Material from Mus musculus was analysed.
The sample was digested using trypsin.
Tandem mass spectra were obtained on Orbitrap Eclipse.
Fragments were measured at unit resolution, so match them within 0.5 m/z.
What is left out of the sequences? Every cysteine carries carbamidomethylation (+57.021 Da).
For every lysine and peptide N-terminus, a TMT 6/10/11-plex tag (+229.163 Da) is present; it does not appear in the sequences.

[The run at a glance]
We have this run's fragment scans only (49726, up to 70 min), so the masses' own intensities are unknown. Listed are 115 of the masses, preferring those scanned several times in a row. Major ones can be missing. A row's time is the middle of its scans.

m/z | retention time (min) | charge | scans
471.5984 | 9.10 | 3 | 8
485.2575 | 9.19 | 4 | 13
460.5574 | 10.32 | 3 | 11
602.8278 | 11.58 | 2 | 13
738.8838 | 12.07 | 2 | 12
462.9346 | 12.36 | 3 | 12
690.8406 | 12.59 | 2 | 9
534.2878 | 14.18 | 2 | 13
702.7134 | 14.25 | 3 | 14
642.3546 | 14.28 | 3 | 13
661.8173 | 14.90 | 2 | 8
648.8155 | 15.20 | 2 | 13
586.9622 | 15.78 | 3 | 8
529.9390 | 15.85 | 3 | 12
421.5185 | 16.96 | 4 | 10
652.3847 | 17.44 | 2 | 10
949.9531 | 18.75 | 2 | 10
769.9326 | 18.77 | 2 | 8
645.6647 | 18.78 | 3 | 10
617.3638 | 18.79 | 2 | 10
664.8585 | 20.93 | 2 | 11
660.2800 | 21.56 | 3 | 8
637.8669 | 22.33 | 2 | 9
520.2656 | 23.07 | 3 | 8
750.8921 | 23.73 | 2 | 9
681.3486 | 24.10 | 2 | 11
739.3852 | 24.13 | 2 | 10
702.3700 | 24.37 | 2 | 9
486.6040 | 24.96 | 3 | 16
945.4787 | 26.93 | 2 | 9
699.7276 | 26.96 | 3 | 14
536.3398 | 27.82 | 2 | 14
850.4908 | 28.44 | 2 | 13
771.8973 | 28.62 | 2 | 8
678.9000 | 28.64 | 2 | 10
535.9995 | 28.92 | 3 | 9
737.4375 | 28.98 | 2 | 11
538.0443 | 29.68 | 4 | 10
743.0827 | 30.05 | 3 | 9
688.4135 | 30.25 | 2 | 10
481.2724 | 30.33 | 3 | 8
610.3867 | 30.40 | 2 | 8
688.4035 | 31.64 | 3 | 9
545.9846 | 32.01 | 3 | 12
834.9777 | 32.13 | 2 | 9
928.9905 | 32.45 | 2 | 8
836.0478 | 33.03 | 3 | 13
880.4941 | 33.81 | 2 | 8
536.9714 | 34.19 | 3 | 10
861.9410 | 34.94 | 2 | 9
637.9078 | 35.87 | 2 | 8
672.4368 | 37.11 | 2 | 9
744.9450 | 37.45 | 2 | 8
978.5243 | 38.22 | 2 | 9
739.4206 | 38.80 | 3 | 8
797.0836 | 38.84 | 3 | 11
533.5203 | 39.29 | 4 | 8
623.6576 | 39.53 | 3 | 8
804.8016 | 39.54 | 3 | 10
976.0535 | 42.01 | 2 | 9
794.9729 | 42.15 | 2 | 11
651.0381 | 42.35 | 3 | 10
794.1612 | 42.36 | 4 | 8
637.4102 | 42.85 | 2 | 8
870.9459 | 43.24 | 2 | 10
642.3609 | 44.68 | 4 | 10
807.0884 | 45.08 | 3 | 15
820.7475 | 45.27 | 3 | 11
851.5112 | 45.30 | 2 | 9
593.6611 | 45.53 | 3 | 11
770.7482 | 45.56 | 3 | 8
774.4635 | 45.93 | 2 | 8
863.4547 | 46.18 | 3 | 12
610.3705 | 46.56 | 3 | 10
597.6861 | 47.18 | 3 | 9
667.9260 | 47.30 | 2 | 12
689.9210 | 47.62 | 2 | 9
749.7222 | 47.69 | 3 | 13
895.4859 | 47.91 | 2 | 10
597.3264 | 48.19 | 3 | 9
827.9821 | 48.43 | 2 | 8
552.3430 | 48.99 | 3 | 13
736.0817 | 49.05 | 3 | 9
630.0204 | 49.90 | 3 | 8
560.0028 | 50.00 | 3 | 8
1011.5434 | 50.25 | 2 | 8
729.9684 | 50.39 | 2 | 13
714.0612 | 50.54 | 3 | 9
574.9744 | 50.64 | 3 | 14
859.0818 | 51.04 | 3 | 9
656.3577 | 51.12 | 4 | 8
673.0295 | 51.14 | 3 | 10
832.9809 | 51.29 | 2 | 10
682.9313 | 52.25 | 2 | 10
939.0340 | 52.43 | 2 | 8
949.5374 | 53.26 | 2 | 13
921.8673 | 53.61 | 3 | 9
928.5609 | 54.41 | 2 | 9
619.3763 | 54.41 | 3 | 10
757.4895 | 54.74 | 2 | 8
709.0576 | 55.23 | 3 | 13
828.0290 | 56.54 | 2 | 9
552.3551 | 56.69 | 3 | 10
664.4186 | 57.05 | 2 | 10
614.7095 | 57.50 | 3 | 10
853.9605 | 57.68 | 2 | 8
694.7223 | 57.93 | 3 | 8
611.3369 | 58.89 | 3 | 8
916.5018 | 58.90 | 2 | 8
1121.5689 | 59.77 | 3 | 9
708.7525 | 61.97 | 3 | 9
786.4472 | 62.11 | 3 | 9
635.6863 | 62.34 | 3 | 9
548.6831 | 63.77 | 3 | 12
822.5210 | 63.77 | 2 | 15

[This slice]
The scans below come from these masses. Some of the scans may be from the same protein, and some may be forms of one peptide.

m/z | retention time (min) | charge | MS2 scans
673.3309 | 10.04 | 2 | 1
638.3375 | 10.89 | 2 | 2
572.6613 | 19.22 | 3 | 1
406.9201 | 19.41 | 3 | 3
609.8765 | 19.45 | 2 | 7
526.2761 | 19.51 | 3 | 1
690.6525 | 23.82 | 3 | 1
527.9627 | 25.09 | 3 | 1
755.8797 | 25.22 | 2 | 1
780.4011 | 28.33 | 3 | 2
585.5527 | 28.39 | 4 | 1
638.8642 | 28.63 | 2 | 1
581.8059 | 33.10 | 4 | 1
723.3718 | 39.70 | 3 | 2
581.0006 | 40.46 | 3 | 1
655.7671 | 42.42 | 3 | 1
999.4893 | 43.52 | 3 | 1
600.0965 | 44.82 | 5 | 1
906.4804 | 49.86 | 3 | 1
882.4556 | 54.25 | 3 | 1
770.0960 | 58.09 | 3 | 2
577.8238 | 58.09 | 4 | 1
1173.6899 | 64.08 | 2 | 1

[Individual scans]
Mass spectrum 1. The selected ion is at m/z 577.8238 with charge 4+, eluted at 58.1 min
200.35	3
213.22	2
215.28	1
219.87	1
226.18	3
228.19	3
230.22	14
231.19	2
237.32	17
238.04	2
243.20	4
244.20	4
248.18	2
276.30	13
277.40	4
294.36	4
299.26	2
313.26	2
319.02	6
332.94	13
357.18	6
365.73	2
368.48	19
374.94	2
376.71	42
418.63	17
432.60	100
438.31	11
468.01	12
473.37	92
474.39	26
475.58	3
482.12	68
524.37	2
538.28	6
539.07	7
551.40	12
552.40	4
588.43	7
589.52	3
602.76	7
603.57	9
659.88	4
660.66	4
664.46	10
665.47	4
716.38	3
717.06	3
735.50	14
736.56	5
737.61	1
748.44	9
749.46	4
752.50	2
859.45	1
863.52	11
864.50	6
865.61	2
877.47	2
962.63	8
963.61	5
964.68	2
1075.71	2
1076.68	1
Match: AHLLAQVIENLECDPK (99%)
Source protein: m7GpppX diphosphatase (Dcps, Q9DAR7)
Labelled peaks: b6++ at 432.60 | y2 at 473.37 | b7++ at 482.12 | y2 iso1 at 474.39 | b5++ at 368.48 | y2++ at 237.32 | b5 at 735.50 | b4++ at 332.94 | b3++ at 276.30 | b3 at 551.40 | b2 at 438.31 | b6 at 863.52 | b4 at 664.46 | y4 at 748.44 | b7 at 962.63 | y3 at 588.43 | b6 iso1 at 864.50 | b7 iso1 at 963.61 | b5 iso1 at 736.56 | b4 iso1 at 665.47 | y4 iso1 at 749.46 | b3 iso1 at 552.40 | b10++ at 659.88 | b11++ at 716.38 | y3 iso1 at 589.52 | y5 at 877.47 | b8 at 1075.71 | b8 iso1 at 1076.68

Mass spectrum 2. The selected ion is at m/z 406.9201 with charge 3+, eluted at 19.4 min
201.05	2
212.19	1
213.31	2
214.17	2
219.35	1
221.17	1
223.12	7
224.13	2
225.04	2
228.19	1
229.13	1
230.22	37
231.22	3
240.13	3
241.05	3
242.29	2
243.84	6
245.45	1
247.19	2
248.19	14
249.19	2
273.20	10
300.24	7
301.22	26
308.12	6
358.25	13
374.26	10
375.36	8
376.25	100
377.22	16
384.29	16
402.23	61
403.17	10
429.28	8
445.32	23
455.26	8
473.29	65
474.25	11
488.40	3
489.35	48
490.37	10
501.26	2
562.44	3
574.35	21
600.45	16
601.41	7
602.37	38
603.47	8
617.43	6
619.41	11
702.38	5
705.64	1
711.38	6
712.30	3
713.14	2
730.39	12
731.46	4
Match: ATAEQLK (99%)
Source protein: Albumin (Alb, P07724)
Labelled peaks: y1 at 376.25 | b3 at 473.29 | b2 at 402.23 | y2 at 489.35 | b4 at 602.37 | b1 at 301.22 | a3 at 445.32 | y3-NH3 at 600.45 | y1 iso1 at 377.22 | b2-H2O at 384.29 | y1-H2O at 358.25 | b5 at 730.39 | b3 iso1 at 474.25 | a1 at 273.20 | b2 iso1 at 403.17 | y2 iso1 at 490.37 | b3-H2O at 455.26 | b4 iso1 at 603.47 | y3-NH3 iso1 at 601.41 | y3 at 617.43 | b5 iso1 at 731.46

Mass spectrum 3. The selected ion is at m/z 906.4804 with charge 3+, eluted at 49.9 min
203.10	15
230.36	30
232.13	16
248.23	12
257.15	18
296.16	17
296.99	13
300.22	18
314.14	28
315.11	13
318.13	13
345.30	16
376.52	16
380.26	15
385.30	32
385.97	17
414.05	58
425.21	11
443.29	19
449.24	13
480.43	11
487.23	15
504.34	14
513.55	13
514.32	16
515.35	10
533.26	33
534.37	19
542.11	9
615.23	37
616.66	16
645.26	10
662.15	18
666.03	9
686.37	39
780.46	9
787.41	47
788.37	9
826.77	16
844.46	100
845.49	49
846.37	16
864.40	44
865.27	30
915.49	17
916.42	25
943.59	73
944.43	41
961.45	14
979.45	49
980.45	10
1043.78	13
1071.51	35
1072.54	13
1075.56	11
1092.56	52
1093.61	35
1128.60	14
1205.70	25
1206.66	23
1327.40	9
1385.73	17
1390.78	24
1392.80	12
Match: LGSQATGVQGQAGQLLDTTESTLGR (99%)
Source protein: Laminin subunit alpha-5 (Lama5, Q61001)
Labelled peaks: b7 at 844.46 | b8 at 943.59 | y10 at 1092.56 | b7 iso1 at 845.49 | y9 at 979.45 | b6 at 787.41 | y8 at 864.40 | b8 iso1 at 944.43 | b5 at 686.37 | b4 at 615.23 | b9 at 1071.51 | y10 iso1 at 1093.61 | y5 at 533.26 | y8 iso1 at 865.27 | y11 at 1205.70 | y13 at 1390.78 | y11 iso1 at 1206.66 | a8 at 915.49 | y2 at 232.13 | y3 at 345.30 | b3 at 487.23 | b10 at 1128.60 | y9-H2O at 961.45 | b9 iso1 at 1072.54 | y9 iso1 at 980.45 | y6-NH3 at 645.26 | b6 iso1 at 788.37

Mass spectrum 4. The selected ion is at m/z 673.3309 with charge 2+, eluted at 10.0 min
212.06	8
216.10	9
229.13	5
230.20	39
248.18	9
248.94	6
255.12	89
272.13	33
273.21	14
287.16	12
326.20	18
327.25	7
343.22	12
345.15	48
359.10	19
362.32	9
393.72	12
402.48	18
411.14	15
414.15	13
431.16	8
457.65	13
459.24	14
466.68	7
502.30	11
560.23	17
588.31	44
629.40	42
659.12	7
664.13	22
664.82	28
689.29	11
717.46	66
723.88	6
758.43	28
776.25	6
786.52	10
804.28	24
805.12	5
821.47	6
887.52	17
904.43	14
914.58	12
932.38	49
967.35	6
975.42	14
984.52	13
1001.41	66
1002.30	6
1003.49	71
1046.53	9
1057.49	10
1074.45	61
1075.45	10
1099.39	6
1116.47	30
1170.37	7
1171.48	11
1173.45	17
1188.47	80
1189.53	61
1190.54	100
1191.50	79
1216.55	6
Match: DNEESQAAPR (99%)
Source protein: Tudor domain-containing protein 3 (Tdrd3, Q91W18)
Labelled peaks: y2-NH3 at 255.12 | b7 at 1003.49 | b4 at 717.46 | y9 at 1001.41 | b8 at 1074.45 | b6 at 932.38 | b1 at 345.15 | b3 at 588.31 | y6 at 629.40 | y2 at 272.13 | y7 at 758.43 | b5 at 804.28 | precursor-H2O++ at 664.13 | y3-NH3 at 326.20 | y8 at 887.52 | a3 at 560.23 | a6 at 904.43 | a7 at 975.42 | b2 at 459.24 | y9-NH3 at 984.52 | y4 at 414.15 | y3 at 343.22 | a4 at 689.29 | b9 at 1171.48 | b8 iso1 at 1075.45 | b8-NH3 at 1057.49 | a8 at 1046.53 | a2 at 431.16 | y9 iso1 at 1002.30 | b5 iso1 at 805.12

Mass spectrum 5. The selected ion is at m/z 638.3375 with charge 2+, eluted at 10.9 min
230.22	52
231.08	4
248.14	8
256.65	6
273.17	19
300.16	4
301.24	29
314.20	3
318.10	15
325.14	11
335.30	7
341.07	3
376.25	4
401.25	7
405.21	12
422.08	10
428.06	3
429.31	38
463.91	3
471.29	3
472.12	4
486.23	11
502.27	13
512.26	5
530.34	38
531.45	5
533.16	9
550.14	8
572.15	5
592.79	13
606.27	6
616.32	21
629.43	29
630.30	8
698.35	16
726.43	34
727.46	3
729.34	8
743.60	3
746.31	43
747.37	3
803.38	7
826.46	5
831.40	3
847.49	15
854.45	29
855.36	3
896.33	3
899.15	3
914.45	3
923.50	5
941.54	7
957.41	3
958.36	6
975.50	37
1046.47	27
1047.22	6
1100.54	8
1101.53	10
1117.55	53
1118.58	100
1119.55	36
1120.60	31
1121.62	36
Match: AQTPVQSCR (99%)
Source protein: Endoglin (Eng, Q63961)
Labelled peaks: y6 at 746.31 | b3 at 530.34 | b2 at 429.31 | y8 at 975.50 | b5 at 726.43 | b6 at 854.45 | b1 at 301.24 | precursor-H2O++ at 629.43 | a1 at 273.17 | y7 at 847.49 | y2-NH3 at 318.10 | a3 at 502.27 | y3-NH3 at 405.21 | y5++ at 325.14 | b8 at 1101.53 | y3 at 422.08 | y4-NH3 at 533.16 | y4 at 550.14 | y6-NH3 at 729.34 | y2 at 335.30 | b7 at 941.54 | a2 at 401.25 | b3-H2O at 512.26 | b7-H2O at 923.50 | b3 iso1 at 531.45 | y6 iso1 at 747.37 | b6 iso1 at 855.36 | y8-H2O at 957.41 | b5 iso1 at 727.46

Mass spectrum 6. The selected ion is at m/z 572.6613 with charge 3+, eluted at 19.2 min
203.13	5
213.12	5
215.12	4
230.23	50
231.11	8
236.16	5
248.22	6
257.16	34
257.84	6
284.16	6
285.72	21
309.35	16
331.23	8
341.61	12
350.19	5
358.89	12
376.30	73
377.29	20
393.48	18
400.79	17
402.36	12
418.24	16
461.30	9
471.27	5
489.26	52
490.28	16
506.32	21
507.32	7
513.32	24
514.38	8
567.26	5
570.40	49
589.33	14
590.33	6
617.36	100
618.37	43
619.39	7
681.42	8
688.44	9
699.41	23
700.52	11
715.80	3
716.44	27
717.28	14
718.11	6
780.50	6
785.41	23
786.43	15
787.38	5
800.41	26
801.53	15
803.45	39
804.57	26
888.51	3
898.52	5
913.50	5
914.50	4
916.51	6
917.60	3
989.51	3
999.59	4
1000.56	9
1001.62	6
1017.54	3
Match: TSAQVSLTEGHK (99%)
Source protein: von Willebrand factor A domain-containing protein 5A (Vwa5a, Q99KC8)
Labelled peaks: b4 at 617.36 | y1 at 376.30 | b3 at 489.26 | y3 at 570.40 | b4 iso1 at 618.37 | b6 at 803.45 | y2++ at 257.16 | b5 at 716.44 | y5 at 800.41 | b6 iso1 at 804.57 | y2 at 513.32 | b6-H2O at 785.41 | y4 at 699.41 | y3++ at 285.72 | y1 iso1 at 377.29 | b6-H2O++ at 393.48 | y5++ at 400.79 | b2 at 418.24 | b3 iso1 at 490.28 | b4++ at 309.35 | b6-H2O iso1 at 786.43 | y5 iso1 at 801.53 | a4 at 589.33 | b5 iso1 at 717.28 | b5++ at 358.89 | b6++ at 402.36 | y4 iso1 at 700.52 | a3 at 461.30 | y7 at 1000.56 | a5 at 688.44 | b1 at 331.23 | y4-H2O at 681.42 | y2 iso1 at 514.38 | y7 iso1 at 1001.62 | b7 at 916.51 | y6 at 913.50 | y4++ at 350.19 | b7-H2O at 898.52 | b3-H2O at 471.27 | b8-H2O at 999.59 | b7 iso1 at 917.60 | b8 at 1017.54

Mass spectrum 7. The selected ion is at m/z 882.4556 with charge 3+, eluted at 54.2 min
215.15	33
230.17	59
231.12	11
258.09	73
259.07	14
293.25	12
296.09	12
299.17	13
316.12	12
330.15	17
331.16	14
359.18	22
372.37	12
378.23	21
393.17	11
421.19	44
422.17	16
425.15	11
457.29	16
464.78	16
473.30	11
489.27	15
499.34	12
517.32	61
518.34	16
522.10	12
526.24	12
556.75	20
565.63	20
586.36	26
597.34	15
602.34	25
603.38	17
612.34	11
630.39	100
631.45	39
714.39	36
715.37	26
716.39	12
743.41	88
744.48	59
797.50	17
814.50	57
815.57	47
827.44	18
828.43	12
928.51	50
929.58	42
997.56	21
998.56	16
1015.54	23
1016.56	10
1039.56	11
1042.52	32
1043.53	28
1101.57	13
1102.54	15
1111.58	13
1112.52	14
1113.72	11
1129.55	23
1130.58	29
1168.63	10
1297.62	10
Match: VQEQLTSFWEENQSLATHIR (99%)
Source protein: Laminin subunit alpha-5 (Lama5, Q61001)
Labelled peaks: b6 at 928.51 | b4 at 714.39 | b3 at 586.36 | b7 at 1015.54 | b7-H2O at 997.56 | b5 at 827.44 | y7 at 797.50 | b2 at 457.29 | y5 at 597.34 | y5++ at 299.17 | b5 iso1 at 828.43 | y4 at 526.24 | y9 at 1039.56 | y3 at 425.15 | b7 iso1 at 1016.56 | y10 at 1168.63 | y11 at 1297.62

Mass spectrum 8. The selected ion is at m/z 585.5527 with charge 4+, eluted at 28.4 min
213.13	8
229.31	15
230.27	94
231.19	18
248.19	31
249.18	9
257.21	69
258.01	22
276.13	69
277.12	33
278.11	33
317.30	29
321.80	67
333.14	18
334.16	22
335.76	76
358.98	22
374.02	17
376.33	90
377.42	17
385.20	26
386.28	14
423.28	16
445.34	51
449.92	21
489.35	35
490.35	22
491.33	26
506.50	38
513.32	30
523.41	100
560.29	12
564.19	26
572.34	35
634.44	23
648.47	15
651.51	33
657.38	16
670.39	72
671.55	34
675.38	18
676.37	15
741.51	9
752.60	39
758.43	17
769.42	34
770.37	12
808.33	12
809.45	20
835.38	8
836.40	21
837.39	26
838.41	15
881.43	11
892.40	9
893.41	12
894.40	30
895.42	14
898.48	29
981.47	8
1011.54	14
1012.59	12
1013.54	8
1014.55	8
Match: EVNVSPCPTDPCQLHK (99%)
Source protein: NPC intracellular cholesterol transporter 2 (Npc2, Q9Z0J0)
Labelled peaks: y1 at 376.33 | y2++ at 257.21 | y6++ at 506.50 | b3 at 572.34 | y2 at 513.32 | y1 iso1 at 377.42 | b5 at 758.43 | y6 at 1011.54 | b5-NH3 at 741.51 | y12++ at 835.38

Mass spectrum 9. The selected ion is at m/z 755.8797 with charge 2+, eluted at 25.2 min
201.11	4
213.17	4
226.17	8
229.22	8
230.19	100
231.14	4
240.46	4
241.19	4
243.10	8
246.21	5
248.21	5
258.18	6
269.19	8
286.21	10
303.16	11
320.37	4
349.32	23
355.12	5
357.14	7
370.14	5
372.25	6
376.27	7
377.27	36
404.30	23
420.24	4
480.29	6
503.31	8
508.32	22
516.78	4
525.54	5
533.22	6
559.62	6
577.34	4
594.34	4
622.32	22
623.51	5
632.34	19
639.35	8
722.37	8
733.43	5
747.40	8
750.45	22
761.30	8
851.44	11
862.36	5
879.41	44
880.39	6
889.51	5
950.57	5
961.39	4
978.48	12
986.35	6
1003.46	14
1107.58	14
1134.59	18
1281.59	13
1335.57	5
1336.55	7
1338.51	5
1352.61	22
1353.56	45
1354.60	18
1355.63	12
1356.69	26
Match: FMNQEVETQR (99%)
Source protein: Laminin subunit alpha-5 (Lama5, Q61001)
Labelled peaks: b5 at 879.41 | b1 at 377.27 | y3 at 404.30 | a1 at 349.32 | b3 at 622.32 | b4 at 750.45 | b2 at 508.32 | y5 at 632.34 | y9 at 1134.59 | y8 at 1003.46 | b7 at 1107.58 | b6 at 978.48 | a5 at 851.44 | y2 at 303.16 | y2-NH3 at 286.21 | a4 at 722.37 | y6 at 761.30 | b9 at 1336.55 | y6-H2O++ at 372.25 | b5 iso1 at 880.39 | y4 at 533.22 | a2 at 480.29 | a6 at 950.57 | b5-NH3 at 862.36 | b4-NH3 at 733.43 | b3 iso1 at 623.51 | y7 at 889.51 | a3 at 594.34 | b6-NH3 at 961.39

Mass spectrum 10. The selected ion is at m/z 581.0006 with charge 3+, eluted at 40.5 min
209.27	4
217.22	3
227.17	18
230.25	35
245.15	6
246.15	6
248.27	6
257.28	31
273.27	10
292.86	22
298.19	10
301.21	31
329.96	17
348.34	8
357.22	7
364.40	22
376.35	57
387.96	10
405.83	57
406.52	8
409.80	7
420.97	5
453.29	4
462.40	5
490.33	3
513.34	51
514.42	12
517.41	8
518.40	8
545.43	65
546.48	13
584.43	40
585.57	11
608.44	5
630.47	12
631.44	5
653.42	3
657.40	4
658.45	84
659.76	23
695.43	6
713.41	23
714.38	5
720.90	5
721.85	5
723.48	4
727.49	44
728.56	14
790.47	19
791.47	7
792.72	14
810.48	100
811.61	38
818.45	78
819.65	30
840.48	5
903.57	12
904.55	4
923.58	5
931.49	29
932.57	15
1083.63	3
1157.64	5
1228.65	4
Match: APFLCLPEAHK (99%)
Source protein: Endoglin (Eng, Q63961)
Labelled peaks: y5 at 810.48 | b4 at 658.45 | b5 at 818.45 | b3 at 545.43 | y1 at 376.35 | y5++ at 405.83 | y2 at 513.34 | y3 at 584.43 | y5 iso1 at 811.61 | y2++ at 257.28 | b1 at 301.21 | b6 at 931.49 | y4 at 713.41 | y3++ at 292.86 | a5 at 790.47 | b4++ at 329.96 | b6 iso1 at 932.57 | b3 iso1 at 546.48 | a4 at 630.47 | y2 iso1 at 514.42 | a6 at 903.57 | y3 iso1 at 585.57 | a1 or b3++ at 273.27 | a3 at 517.41 | y4++ at 357.22 | b5++ at 409.80 | y4-H2O at 695.43 | y6 at 923.58 | b8 at 1157.64 | y4 iso1 at 714.38 | y6++ at 462.40 | y10++ at 720.90 | y6-H2O++ at 453.29 | b9 at 1228.65 | y7 at 1083.63

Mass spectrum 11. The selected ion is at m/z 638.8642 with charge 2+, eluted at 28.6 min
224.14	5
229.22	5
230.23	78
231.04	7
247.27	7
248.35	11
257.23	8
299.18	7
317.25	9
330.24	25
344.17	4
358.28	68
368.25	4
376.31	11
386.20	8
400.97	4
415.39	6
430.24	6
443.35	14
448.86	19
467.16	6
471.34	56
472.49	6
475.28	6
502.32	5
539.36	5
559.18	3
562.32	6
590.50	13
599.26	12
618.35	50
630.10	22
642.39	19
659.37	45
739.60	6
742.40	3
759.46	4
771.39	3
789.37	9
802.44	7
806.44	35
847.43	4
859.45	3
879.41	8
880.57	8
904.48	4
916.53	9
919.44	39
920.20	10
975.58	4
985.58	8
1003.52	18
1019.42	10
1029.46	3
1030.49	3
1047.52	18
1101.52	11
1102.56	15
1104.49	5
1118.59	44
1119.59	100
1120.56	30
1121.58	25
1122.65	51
Match: QLFPSGGSVR (99%)
Source protein: Laminin subunit alpha-5 (Lama5, Q61001)
Labelled peaks: b1 at 358.28 | b2 at 471.34 | b3 at 618.35 | y7 at 659.37 | y9 at 919.44 | y8 at 806.44 | a1 at 330.24 | precursor-H2O++ at 630.10 | y7-NH3 at 642.39 | b8 at 1003.52 | b9 at 1102.56 | a2 at 443.35 | a3 at 590.50 | y8-NH3 at 789.37 | b7 at 916.53 | b8-H2O at 985.58 | y2-NH3 at 257.23 | b5 at 802.44 | y5 at 475.28 | y6 at 562.32 | b2 iso1 at 472.49 | y3-NH3 at 344.17 | a8 at 975.58 | b6 at 859.45

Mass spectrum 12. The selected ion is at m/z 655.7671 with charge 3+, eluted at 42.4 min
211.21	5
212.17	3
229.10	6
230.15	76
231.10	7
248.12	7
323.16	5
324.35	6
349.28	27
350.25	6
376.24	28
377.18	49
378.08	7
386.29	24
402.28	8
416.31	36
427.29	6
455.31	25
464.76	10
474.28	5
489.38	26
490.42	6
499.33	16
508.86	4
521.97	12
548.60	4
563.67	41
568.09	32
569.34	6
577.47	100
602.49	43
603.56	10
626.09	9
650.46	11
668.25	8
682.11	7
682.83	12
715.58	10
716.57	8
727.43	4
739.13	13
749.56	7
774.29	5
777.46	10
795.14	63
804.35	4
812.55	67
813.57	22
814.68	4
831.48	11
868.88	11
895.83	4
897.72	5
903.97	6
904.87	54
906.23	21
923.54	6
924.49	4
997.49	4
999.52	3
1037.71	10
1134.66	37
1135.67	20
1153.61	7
Match: FPKPPQPIILK (99%)
Source protein: Laminin subunit alpha-5 (Lama5, Q61001)
Labelled peaks: b6++ at 577.47 | y5 at 812.55 | y10++ at 795.14 | b1 at 377.18 | y3 at 602.49 | y8 at 1134.66 | b3++ at 416.31 | y8++ at 568.09 | y1 at 376.24 | a1 at 349.28 | y2 at 489.38 | y5 iso1 at 813.57 | y8 iso1 at 1135.67 | b9++ at 739.13 | b8++ at 682.83 | b3 at 831.48 | y7 at 1037.71 | b4++ at 464.76 | y3 iso1 at 603.56 | y4 at 715.58 | b7++ at 626.09 | b6 at 1153.61 | b1 iso1 at 378.08 | y6-NH3 at 923.54 | y2 iso1 at 490.42 | b2 at 474.28 | y6-NH3 iso1 at 924.49

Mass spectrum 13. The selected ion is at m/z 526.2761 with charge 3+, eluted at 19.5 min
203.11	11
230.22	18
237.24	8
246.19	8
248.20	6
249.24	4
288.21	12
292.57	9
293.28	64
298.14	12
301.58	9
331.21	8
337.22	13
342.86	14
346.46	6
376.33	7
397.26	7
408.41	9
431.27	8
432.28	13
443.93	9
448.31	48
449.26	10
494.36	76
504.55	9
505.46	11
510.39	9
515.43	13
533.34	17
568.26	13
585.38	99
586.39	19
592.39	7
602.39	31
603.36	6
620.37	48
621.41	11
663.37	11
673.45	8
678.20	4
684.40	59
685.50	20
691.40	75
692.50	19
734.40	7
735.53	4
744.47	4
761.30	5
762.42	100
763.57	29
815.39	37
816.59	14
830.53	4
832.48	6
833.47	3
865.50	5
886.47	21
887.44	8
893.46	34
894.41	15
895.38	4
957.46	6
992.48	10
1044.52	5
Match: TTTSAAMVHCLR (99%)
Source protein: Liver carboxylesterase 1 (Ces1, Q8VCC2)
Labelled peaks: b6 at 762.42 | y4 at 585.38 | b5 at 691.40 | y4++ at 293.28 | y5 at 684.40 | b4 at 620.37 | y3 at 448.31 | y6 at 815.39 | b7 at 893.46 | b4-H2O at 602.39 | b6 iso1 at 763.57 | y7 at 886.47 | y5 iso1 at 685.50 | y4 iso1 at 586.39 | b5 iso1 at 692.50 | b3 at 533.34 | b7 iso1 at 894.41 | y6 iso1 at 816.59 | y5++ or y9-H2O+++ at 342.86 | b2 at 432.28 | y4-NH3 at 568.26 | y2 at 288.21 | b4 iso1 at 621.41 | a5 at 663.37 | y3 iso1 at 449.26 | b8 at 992.48 | y7++ at 443.93 | y6++ at 408.41 | y7 iso1 at 887.44 | b5-H2O at 673.45 | y3-NH3 at 431.27 | b1 at 331.21 | a4 at 592.39 | y8 at 957.46 | b4-H2O iso1 at 603.36 | y9 at 1044.52 | b6-H2O at 744.47

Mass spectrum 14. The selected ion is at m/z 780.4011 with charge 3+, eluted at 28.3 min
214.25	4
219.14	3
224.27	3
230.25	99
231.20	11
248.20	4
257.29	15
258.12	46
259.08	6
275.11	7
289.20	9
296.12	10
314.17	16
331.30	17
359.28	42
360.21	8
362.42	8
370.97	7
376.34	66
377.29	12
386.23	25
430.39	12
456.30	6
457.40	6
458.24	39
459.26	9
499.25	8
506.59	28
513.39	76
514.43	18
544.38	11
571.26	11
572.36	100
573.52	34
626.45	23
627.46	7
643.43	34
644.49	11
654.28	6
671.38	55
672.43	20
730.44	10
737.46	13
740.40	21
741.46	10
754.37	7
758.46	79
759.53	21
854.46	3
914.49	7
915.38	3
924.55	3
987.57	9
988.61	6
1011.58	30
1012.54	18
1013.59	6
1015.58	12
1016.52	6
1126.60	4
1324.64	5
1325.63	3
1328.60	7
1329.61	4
Same neutral mass as scan 8, at another charge and at about the same time. Shared peaks include that scan's b3, b5, y1, y2, y2++, y6 and y6++.
Match: EVNVSPCPTDPCQLHK (99%)
Source protein: NPC intracellular cholesterol transporter 2 (Npc2, Q9Z0J0)
Labelled peaks: b3 at 572.36 | b5 at 758.46 | y2 at 513.39 | y1 at 376.34 | b4 at 671.38 | b1 at 359.28 | b2 at 458.24 | a4 at 643.43 | b3 iso1 at 573.52 | y6 at 1011.58 | y6++ at 506.59 | y3 at 626.45 | b5-H2O at 740.40 | b5 iso1 at 759.53 | b4 iso1 at 672.43 | y6 iso1 at 1012.54 | y2 iso1 at 514.43 | a1 at 331.30 | y2++ at 257.29 | y4-NH3 at 737.46 | a2 at 430.39 | b7 at 1015.58 | y1 iso1 at 377.29 | a3 at 544.38 | a5 at 730.44 | b2 iso1 at 459.26 | a7 at 987.57 | b1 iso1 at 360.21 | y4 at 754.37 | b10 at 1328.60 | y3 iso1 at 627.46 | b7 iso1 at 1016.52 | y9 at 1324.64 | b10 iso1 at 1329.61 | y7 at 1126.60 | y9 iso1 at 1325.63

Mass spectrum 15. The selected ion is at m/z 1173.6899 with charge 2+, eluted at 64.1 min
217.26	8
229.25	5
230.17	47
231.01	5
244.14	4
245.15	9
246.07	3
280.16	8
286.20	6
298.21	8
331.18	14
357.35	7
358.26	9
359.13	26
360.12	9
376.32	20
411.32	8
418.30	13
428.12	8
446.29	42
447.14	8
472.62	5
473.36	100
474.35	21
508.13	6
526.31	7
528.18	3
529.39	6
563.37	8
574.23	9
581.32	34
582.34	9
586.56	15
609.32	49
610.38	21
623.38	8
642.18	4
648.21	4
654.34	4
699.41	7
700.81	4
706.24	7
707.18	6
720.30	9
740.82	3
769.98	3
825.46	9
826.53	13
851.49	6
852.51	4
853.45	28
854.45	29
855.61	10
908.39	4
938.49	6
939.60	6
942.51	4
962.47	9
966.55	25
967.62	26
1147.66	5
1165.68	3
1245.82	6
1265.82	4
Match: ESYPFLPTVIDGVLLPK (99%)
Source protein: Liver carboxylesterase 1 (Ces1, Q8VCC2)
Labelled peaks: y2 at 473.36 | b3 at 609.32 | b2 at 446.29 | a3 at 581.32 | b5 at 853.45 | b1 at 359.13 | b6 at 966.55 | y2 iso1 at 474.35 | b3 iso1 at 610.38 | y1 at 376.32 | y3 at 586.56 | a1 at 331.18 | a2 at 418.30 | y6 at 855.61 | a5 at 825.46 | y1-H2O at 358.26 | b1 iso1 at 360.12 | b2 iso1 at 447.14 | b2-H2O at 428.12 | y4 at 699.41 | b4 at 706.24 | b9-H2O at 1245.82 | a6 at 938.49 | b8-NH3 at 1147.66 | y10-H2O at 1265.82

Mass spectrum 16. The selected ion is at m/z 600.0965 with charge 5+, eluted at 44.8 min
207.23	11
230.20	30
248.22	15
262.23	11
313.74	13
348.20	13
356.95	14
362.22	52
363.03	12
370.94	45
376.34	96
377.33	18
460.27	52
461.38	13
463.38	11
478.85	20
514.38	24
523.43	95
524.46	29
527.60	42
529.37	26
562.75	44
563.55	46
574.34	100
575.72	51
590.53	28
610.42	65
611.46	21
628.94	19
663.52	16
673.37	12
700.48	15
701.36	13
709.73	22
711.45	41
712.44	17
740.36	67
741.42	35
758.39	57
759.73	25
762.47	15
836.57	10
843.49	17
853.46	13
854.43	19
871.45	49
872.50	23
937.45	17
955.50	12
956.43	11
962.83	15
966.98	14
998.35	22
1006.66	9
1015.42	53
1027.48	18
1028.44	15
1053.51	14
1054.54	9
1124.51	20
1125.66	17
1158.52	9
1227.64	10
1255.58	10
Match: DDNPSLPPFERPEAEAMCTSFK (99%)
Source protein: Albumin (Alb, P07724)
Labelled peaks: b3 at 574.34 | y1 at 376.34 | y2 at 523.43 | b5-H2O or b11-H2O++ at 740.36 | y3 at 610.42 | b5 at 758.39 | y15++ at 1015.42 | b2 at 460.27 | y5 or b6 at 871.45 | y4 at 711.45 | y2 iso1 at 524.46 | b16++ at 998.35 | y16+++ at 709.73 | y3 iso1 at 611.46 | b6-NH3 or y5-NH3 at 854.43 | y1 iso1 at 377.33 | a6 at 843.49 | y4 iso1 at 712.44 | b15++ at 962.83 | b2 iso1 at 461.38 | y2++ at 262.23

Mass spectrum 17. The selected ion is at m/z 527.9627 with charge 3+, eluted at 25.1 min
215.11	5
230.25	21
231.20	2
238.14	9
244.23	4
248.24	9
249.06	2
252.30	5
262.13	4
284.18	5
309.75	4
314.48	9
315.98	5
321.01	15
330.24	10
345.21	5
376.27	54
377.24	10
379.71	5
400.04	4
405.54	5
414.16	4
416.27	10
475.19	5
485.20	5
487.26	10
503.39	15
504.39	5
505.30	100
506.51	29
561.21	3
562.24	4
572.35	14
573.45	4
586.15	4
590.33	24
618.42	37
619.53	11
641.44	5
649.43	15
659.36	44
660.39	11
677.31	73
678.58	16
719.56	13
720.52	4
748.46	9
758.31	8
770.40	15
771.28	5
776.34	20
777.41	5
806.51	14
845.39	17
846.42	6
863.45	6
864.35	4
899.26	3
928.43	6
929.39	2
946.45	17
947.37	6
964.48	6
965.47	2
Match: DASSSVSTLEK (99%)
Source protein: Laminin subunit alpha-5 (Lama5, Q61001)
Labelled peaks: y2 at 505.30 | b5 at 677.31 | y1 at 376.27 | b5-H2O at 659.36 | y3 at 618.42 | b4 at 590.33 | b6 at 776.34 | b8-H2O at 946.45 | b3 at 503.39 | b4-H2O at 572.35 | y5 at 806.51 | y4 at 719.56 | b5-H2O iso1 at 660.39 | b5-H2O++ at 330.24 | y1 iso1 at 377.24 | b2 at 416.27 | y2-H2O at 487.26 | b8 at 964.48 | b7 at 863.45 | b8-H2O iso1 at 947.37 | b6 iso1 at 777.41 | b1 at 345.21 | b6-H2O++ at 379.71 | b3 iso1 at 504.39 | y4 iso1 at 720.52 | y3++ at 309.75 | b4-H2O iso1 at 573.45 | b7 iso1 at 864.35 | b8 iso1 at 965.47

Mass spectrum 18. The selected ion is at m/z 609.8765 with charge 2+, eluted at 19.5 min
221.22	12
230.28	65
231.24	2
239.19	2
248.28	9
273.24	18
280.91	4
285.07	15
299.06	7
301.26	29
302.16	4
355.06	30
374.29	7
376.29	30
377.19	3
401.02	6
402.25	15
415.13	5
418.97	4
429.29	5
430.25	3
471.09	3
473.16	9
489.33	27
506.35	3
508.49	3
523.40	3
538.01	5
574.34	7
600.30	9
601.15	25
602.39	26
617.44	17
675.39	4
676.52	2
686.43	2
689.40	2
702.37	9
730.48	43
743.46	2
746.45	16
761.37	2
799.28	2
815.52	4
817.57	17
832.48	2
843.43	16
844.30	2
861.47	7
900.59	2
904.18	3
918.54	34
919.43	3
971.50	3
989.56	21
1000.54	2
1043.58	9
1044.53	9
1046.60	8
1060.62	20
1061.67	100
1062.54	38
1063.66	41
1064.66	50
The same neutral mass as scan 2, at another charge and at about the same time. Recurring here: scan 2's b1, b2, b3, b4, b5, y1, y2 and y3.
Match: ATAEQLK (99%)
Source protein: Albumin (Alb, P07724)
Labelled peaks: b5 at 730.48 | y6 at 918.54 | y1 at 376.29 | b1 at 301.26 | y2 at 489.33 | b4 at 602.39 | precursor-H2O++ at 601.15 | a1 at 273.24 | y3 at 617.44 | y5 at 817.57 | b6 at 843.43 | y4 at 746.45 | b2 at 402.25 | b3 at 473.16 | a5 at 702.37 | a4 at 574.34 | a2 at 374.29 | a6 at 815.52 | y1 iso1 at 377.19 | y6 iso1 at 919.43 | b6 iso1 at 844.30 | y6-H2O at 900.59

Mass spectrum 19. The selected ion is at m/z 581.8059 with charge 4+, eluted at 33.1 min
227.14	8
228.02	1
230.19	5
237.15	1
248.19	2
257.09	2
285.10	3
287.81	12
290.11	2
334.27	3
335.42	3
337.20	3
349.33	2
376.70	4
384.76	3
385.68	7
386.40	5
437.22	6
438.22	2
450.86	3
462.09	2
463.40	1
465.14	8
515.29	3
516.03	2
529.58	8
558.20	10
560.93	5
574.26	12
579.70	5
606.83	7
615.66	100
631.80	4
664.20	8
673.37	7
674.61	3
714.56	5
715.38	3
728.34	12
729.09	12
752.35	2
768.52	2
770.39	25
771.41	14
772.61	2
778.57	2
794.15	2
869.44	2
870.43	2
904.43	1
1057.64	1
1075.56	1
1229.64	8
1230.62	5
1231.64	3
Match: RVVIACEGDPEVPVHFDR (99%)
Source protein: Ribonuclease 4 (Rnase4, Q9JJH1)
Labelled peaks: b9++ at 615.66 | y6 at 770.39 | y6 iso1 at 771.41 | y4++ at 287.81 | y4 at 574.26 | b11++ at 728.34 | b8++ at 558.20 | b10++ at 664.20 | b7++ at 529.58 | b9 at 1229.64 | y6++ at 385.68 | y5 at 673.37 | y3 at 437.22 | b1 at 386.40 | b9 iso1 at 1230.62 | b5++ at 384.76 | y5++ at 337.20 | y7 at 869.44 | y3 iso1 at 438.22 | b4++ at 349.33 | y6-H2O at 752.35 | b5 at 768.52 | y2 at 290.11 | y7 iso1 at 870.43 | b7 at 1057.64

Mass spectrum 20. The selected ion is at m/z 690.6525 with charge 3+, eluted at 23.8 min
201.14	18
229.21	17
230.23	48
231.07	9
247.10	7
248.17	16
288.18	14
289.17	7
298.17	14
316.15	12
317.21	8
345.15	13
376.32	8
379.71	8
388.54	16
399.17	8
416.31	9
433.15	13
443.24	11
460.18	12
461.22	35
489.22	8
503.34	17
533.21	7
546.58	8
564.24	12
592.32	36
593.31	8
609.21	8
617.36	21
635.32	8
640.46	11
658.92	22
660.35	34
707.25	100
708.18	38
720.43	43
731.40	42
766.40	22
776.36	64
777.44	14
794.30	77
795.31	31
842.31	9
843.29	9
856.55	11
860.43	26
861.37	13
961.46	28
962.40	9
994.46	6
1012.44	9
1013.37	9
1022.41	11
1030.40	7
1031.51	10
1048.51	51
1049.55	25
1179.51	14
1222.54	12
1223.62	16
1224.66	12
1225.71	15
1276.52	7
Match: SGSMDSPMSTENNSQLR (99%)
Source protein: von Willebrand factor A domain-containing protein 5A (Vwa5a, Q99KC8)
Labelled peaks: b5 at 707.25 | b6 at 794.30 | b6-H2O at 776.36 | y9 at 1048.51 | y6 at 731.40 | b5 iso1 at 708.18 | b4 at 592.32 | b3 at 461.22 | b6 iso1 at 795.31 | y8 at 961.46 | y7 at 860.43 | y9 iso1 at 1049.55 | a6 at 766.40 | y5 at 617.36 | y4 at 503.34 | y2 at 288.18 | b6-H2O iso1 at 777.44 | y10 at 1179.51 | y7 iso1 at 861.37 | b3-H2O at 443.24 | b8 at 1022.41 | y9-NH3 at 1031.51 | y3 at 416.31 | y8 iso1 at 962.40 | b4 iso1 at 593.31 | y11 at 1276.52 | y9-H2O at 1030.40 | a8 at 994.46

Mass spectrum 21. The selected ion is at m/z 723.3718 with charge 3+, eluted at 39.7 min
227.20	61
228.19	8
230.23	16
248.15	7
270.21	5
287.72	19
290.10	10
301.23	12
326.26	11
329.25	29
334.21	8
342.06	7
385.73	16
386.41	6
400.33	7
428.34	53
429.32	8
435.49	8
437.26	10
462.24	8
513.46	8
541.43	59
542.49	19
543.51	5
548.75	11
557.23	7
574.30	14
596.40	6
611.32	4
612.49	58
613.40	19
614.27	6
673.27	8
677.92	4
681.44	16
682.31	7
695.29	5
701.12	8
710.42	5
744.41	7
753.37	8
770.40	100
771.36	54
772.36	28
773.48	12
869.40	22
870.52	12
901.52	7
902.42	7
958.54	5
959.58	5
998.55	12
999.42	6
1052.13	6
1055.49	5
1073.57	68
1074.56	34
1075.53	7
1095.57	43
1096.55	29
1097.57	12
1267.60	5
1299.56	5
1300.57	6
Against scan 19, the neutral mass is about 156.10 Da lighter. Shared peaks include that scan's y2, y3, y4, y4++, y5, y6, y6++ and y7. Moved by the same mass: scan 19's b5 to 612.49 (b4 here), b7 to 901.52 (b6 here), b9 to 1073.57 (b8 here).
Match: VVIACEGDPEVPVHFDR (99%)
Source protein: Ribonuclease 4 (Rnase4, Q9JJH1)
Labelled peaks: y6 at 770.40 | b8 at 1073.57 | b3 at 541.43 | b4 at 612.49 | y6 iso1 at 771.36 | b2 at 428.34 | y9 at 1095.57 | b8 iso1 at 1074.56 | b1 at 329.25 | y9 iso1 at 1096.55 | y7 at 869.40 | b4 iso1 at 613.40 | b3 iso1 at 542.49 | y4++ at 287.72 | y6++ at 385.73 | y4 at 574.30 | a1 at 301.23 | y7 iso1 at 870.52 | y8 at 998.55 | y9++ at 548.75 | y3 at 437.26 | y2 at 290.10 | b2 iso1 at 429.32 | a3 at 513.46 | y6-NH3 at 753.37 | y5 at 673.27 | y7++ at 435.49 | b6 at 901.52 | a2 at 400.33 | y4-NH3 at 557.23 | y8 iso1 at 999.42 | b10 at 1299.56 | b7 at 958.54 | b8-H2O at 1055.49 | y11 at 1267.60

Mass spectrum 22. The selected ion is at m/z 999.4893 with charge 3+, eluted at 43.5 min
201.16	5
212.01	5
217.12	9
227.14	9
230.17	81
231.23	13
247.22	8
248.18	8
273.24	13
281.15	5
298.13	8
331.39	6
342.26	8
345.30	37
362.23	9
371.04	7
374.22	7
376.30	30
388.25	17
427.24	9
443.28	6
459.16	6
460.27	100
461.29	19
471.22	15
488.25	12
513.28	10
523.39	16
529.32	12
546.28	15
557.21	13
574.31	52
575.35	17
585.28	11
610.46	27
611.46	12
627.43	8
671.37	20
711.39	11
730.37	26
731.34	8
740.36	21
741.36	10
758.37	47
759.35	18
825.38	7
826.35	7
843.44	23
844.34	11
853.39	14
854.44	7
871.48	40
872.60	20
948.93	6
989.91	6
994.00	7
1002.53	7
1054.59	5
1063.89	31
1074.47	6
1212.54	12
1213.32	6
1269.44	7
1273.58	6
The same neutral mass as scan 16, in a different charge state. The peaks in common include scan 16's b2, b3, b5, y1, y2, y3 and y4.
Match: DDNPSLPPFERPEAEAMCTSFK (99%)
Source protein: Albumin (Alb, P07724)
Labelled peaks: b2 at 460.27 | b3 at 574.31 | b5 at 758.37 | y5 or b6 at 871.48 | b1 at 345.30 | y16++ or b17++ at 1063.89 | y1 at 376.30 | y3 at 610.46 | a5 at 730.37 | a6 at 843.44 | b5-H2O or b11-H2O++ at 740.36 | b4 at 671.37 | b2 iso1 at 461.29 | b5 iso1 at 759.35 | b3 iso1 at 575.35 | y2 at 523.39 | a3 at 546.28 | b3-NH3 at 557.21 | y3 iso1 at 611.46 | b9 or y19++ at 1212.54 | y4 at 711.39 | y6 at 1002.53 | y20++ at 1269.44 | b2-NH3 at 443.28 | y9 at 1273.58

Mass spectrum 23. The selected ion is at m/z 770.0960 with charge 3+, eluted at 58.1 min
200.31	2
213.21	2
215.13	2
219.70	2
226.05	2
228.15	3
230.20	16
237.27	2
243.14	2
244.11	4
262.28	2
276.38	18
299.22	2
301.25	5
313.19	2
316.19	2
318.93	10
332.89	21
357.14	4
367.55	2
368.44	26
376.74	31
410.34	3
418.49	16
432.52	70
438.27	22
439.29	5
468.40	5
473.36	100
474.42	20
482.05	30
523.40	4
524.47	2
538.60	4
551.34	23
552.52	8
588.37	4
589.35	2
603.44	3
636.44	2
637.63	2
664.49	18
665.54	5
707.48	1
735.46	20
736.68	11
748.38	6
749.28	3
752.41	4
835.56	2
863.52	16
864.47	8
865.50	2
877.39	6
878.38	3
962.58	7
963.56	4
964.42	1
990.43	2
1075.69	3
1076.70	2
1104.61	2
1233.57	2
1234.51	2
The same neutral mass as scan 1, at another charge and at about the same time. Recurring here: scan 1's b6++, b7, b7++, b8, y2, y3, y4 and y5.
Match: AHLLAQVIENLECDPK (99%)
Source protein: m7GpppX diphosphatase (Dcps, Q9DAR7)
Labelled peaks: y2 at 473.36 | b6++ at 432.52 | b7++ at 482.05 | b5++ at 368.44 | b3 at 551.34 | b2 at 438.27 | b4++ at 332.89 | y2 iso1 at 474.42 | b5 at 735.46 | b3++ at 276.38 | b4 at 664.49 | b6 at 863.52 | b6 iso1 at 864.47 | b3 iso1 at 552.52 | b7 at 962.58 | y4 at 748.38 | y5 at 877.39 | b1 at 301.25 | b4 iso1 at 665.54 | b7 iso1 at 963.56 | y3 at 588.37 | b8++ at 538.60 | a3 at 523.40 | a2 at 410.34 | y5 iso1 at 878.38 | b8 at 1075.69 | y4 iso1 at 749.28 | y7 at 1104.61 | a6 at 835.56 | b8 iso1 at 1076.70 | y8 at 1233.57 | y3 iso1 at 589.35

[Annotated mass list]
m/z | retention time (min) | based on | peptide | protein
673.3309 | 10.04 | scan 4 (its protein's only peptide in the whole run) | DNEESQAAPR | Tdrd3 (rests on one peptide)
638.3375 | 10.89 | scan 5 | AQTPVQSCR | Eng
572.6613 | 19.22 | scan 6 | TSAQVSLTEGHK | Vwa5a
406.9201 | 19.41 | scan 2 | ATAEQLK | Alb
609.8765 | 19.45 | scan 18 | ATAEQLK | Alb
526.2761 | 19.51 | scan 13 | TTTSAAMVHCLR | Ces1
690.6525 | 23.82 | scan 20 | SGSMDSPMSTENNSQLR | Vwa5a
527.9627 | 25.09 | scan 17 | DASSSVSTLEK | Lama5
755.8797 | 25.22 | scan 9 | FMNQEVETQR | Lama5
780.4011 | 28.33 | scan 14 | EVNVSPCPTDPCQLHK | Npc2
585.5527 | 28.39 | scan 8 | EVNVSPCPTDPCQLHK | Npc2
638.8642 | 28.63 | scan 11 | QLFPSGGSVR | Lama5
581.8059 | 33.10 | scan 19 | RVVIACEGDPEVPVHFDR | Rnase4
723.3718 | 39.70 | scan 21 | VVIACEGDPEVPVHFDR | Rnase4
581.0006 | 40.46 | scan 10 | APFLCLPEAHK | Eng
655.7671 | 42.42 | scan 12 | FPKPPQPIILK | Lama5
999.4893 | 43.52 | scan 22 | DDNPSLPPFERPEAEAMCTSFK | Alb
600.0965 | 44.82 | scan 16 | DDNPSLPPFERPEAEAMCTSFK | Alb
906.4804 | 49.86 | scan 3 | LGSQATGVQGQAGQLLDTTESTLGR | Lama5
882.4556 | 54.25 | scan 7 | VQEQLTSFWEENQSLATHIR | Lama5
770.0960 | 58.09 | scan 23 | AHLLAQVIENLECDPK | Dcps
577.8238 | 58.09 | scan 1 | AHLLAQVIENLECDPK | Dcps
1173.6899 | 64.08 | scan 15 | ESYPFLPTVIDGVLLPK | Ces1

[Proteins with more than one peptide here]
- Scans 2, 16, 18 and 22: 2 peptides of Albumin (Alb, P07724). These scans cover residues 131-152 and 563-569 of its 608 residues.
- Scans 3, 7, 9, 11, 12 and 17: 6 peptides of Laminin subunit alpha-5 (Lama5, Q61001). These scans cover residues 1230-1240, 2252-2276, 2354-2373, 2680-2690, 3083-3092 and 3189-3198 of its 3718 residues.
- Scans 5 and 10: 2 peptides of Endoglin (Eng, Q63961). These scans cover residues 180-190 and 202-210 of its 653 residues.
- Scans 6 and 20: 2 peptides of von Willebrand factor A domain-containing protein 5A (Vwa5a, Q99KC8). These scans cover residues 212-223 and 289-305 of its 793 residues.
- Scans 13 and 15: 2 peptides of Liver carboxylesterase 1 (Ces1, Q8VCC2). These scans cover residues 275-286 and 313-329 of its 565 residues.
- Scans 19 and 21: 2 peptides of Ribonuclease 4 (Rnase4, Q9JJH1). These scans cover residues 131-148 of its 148 residues.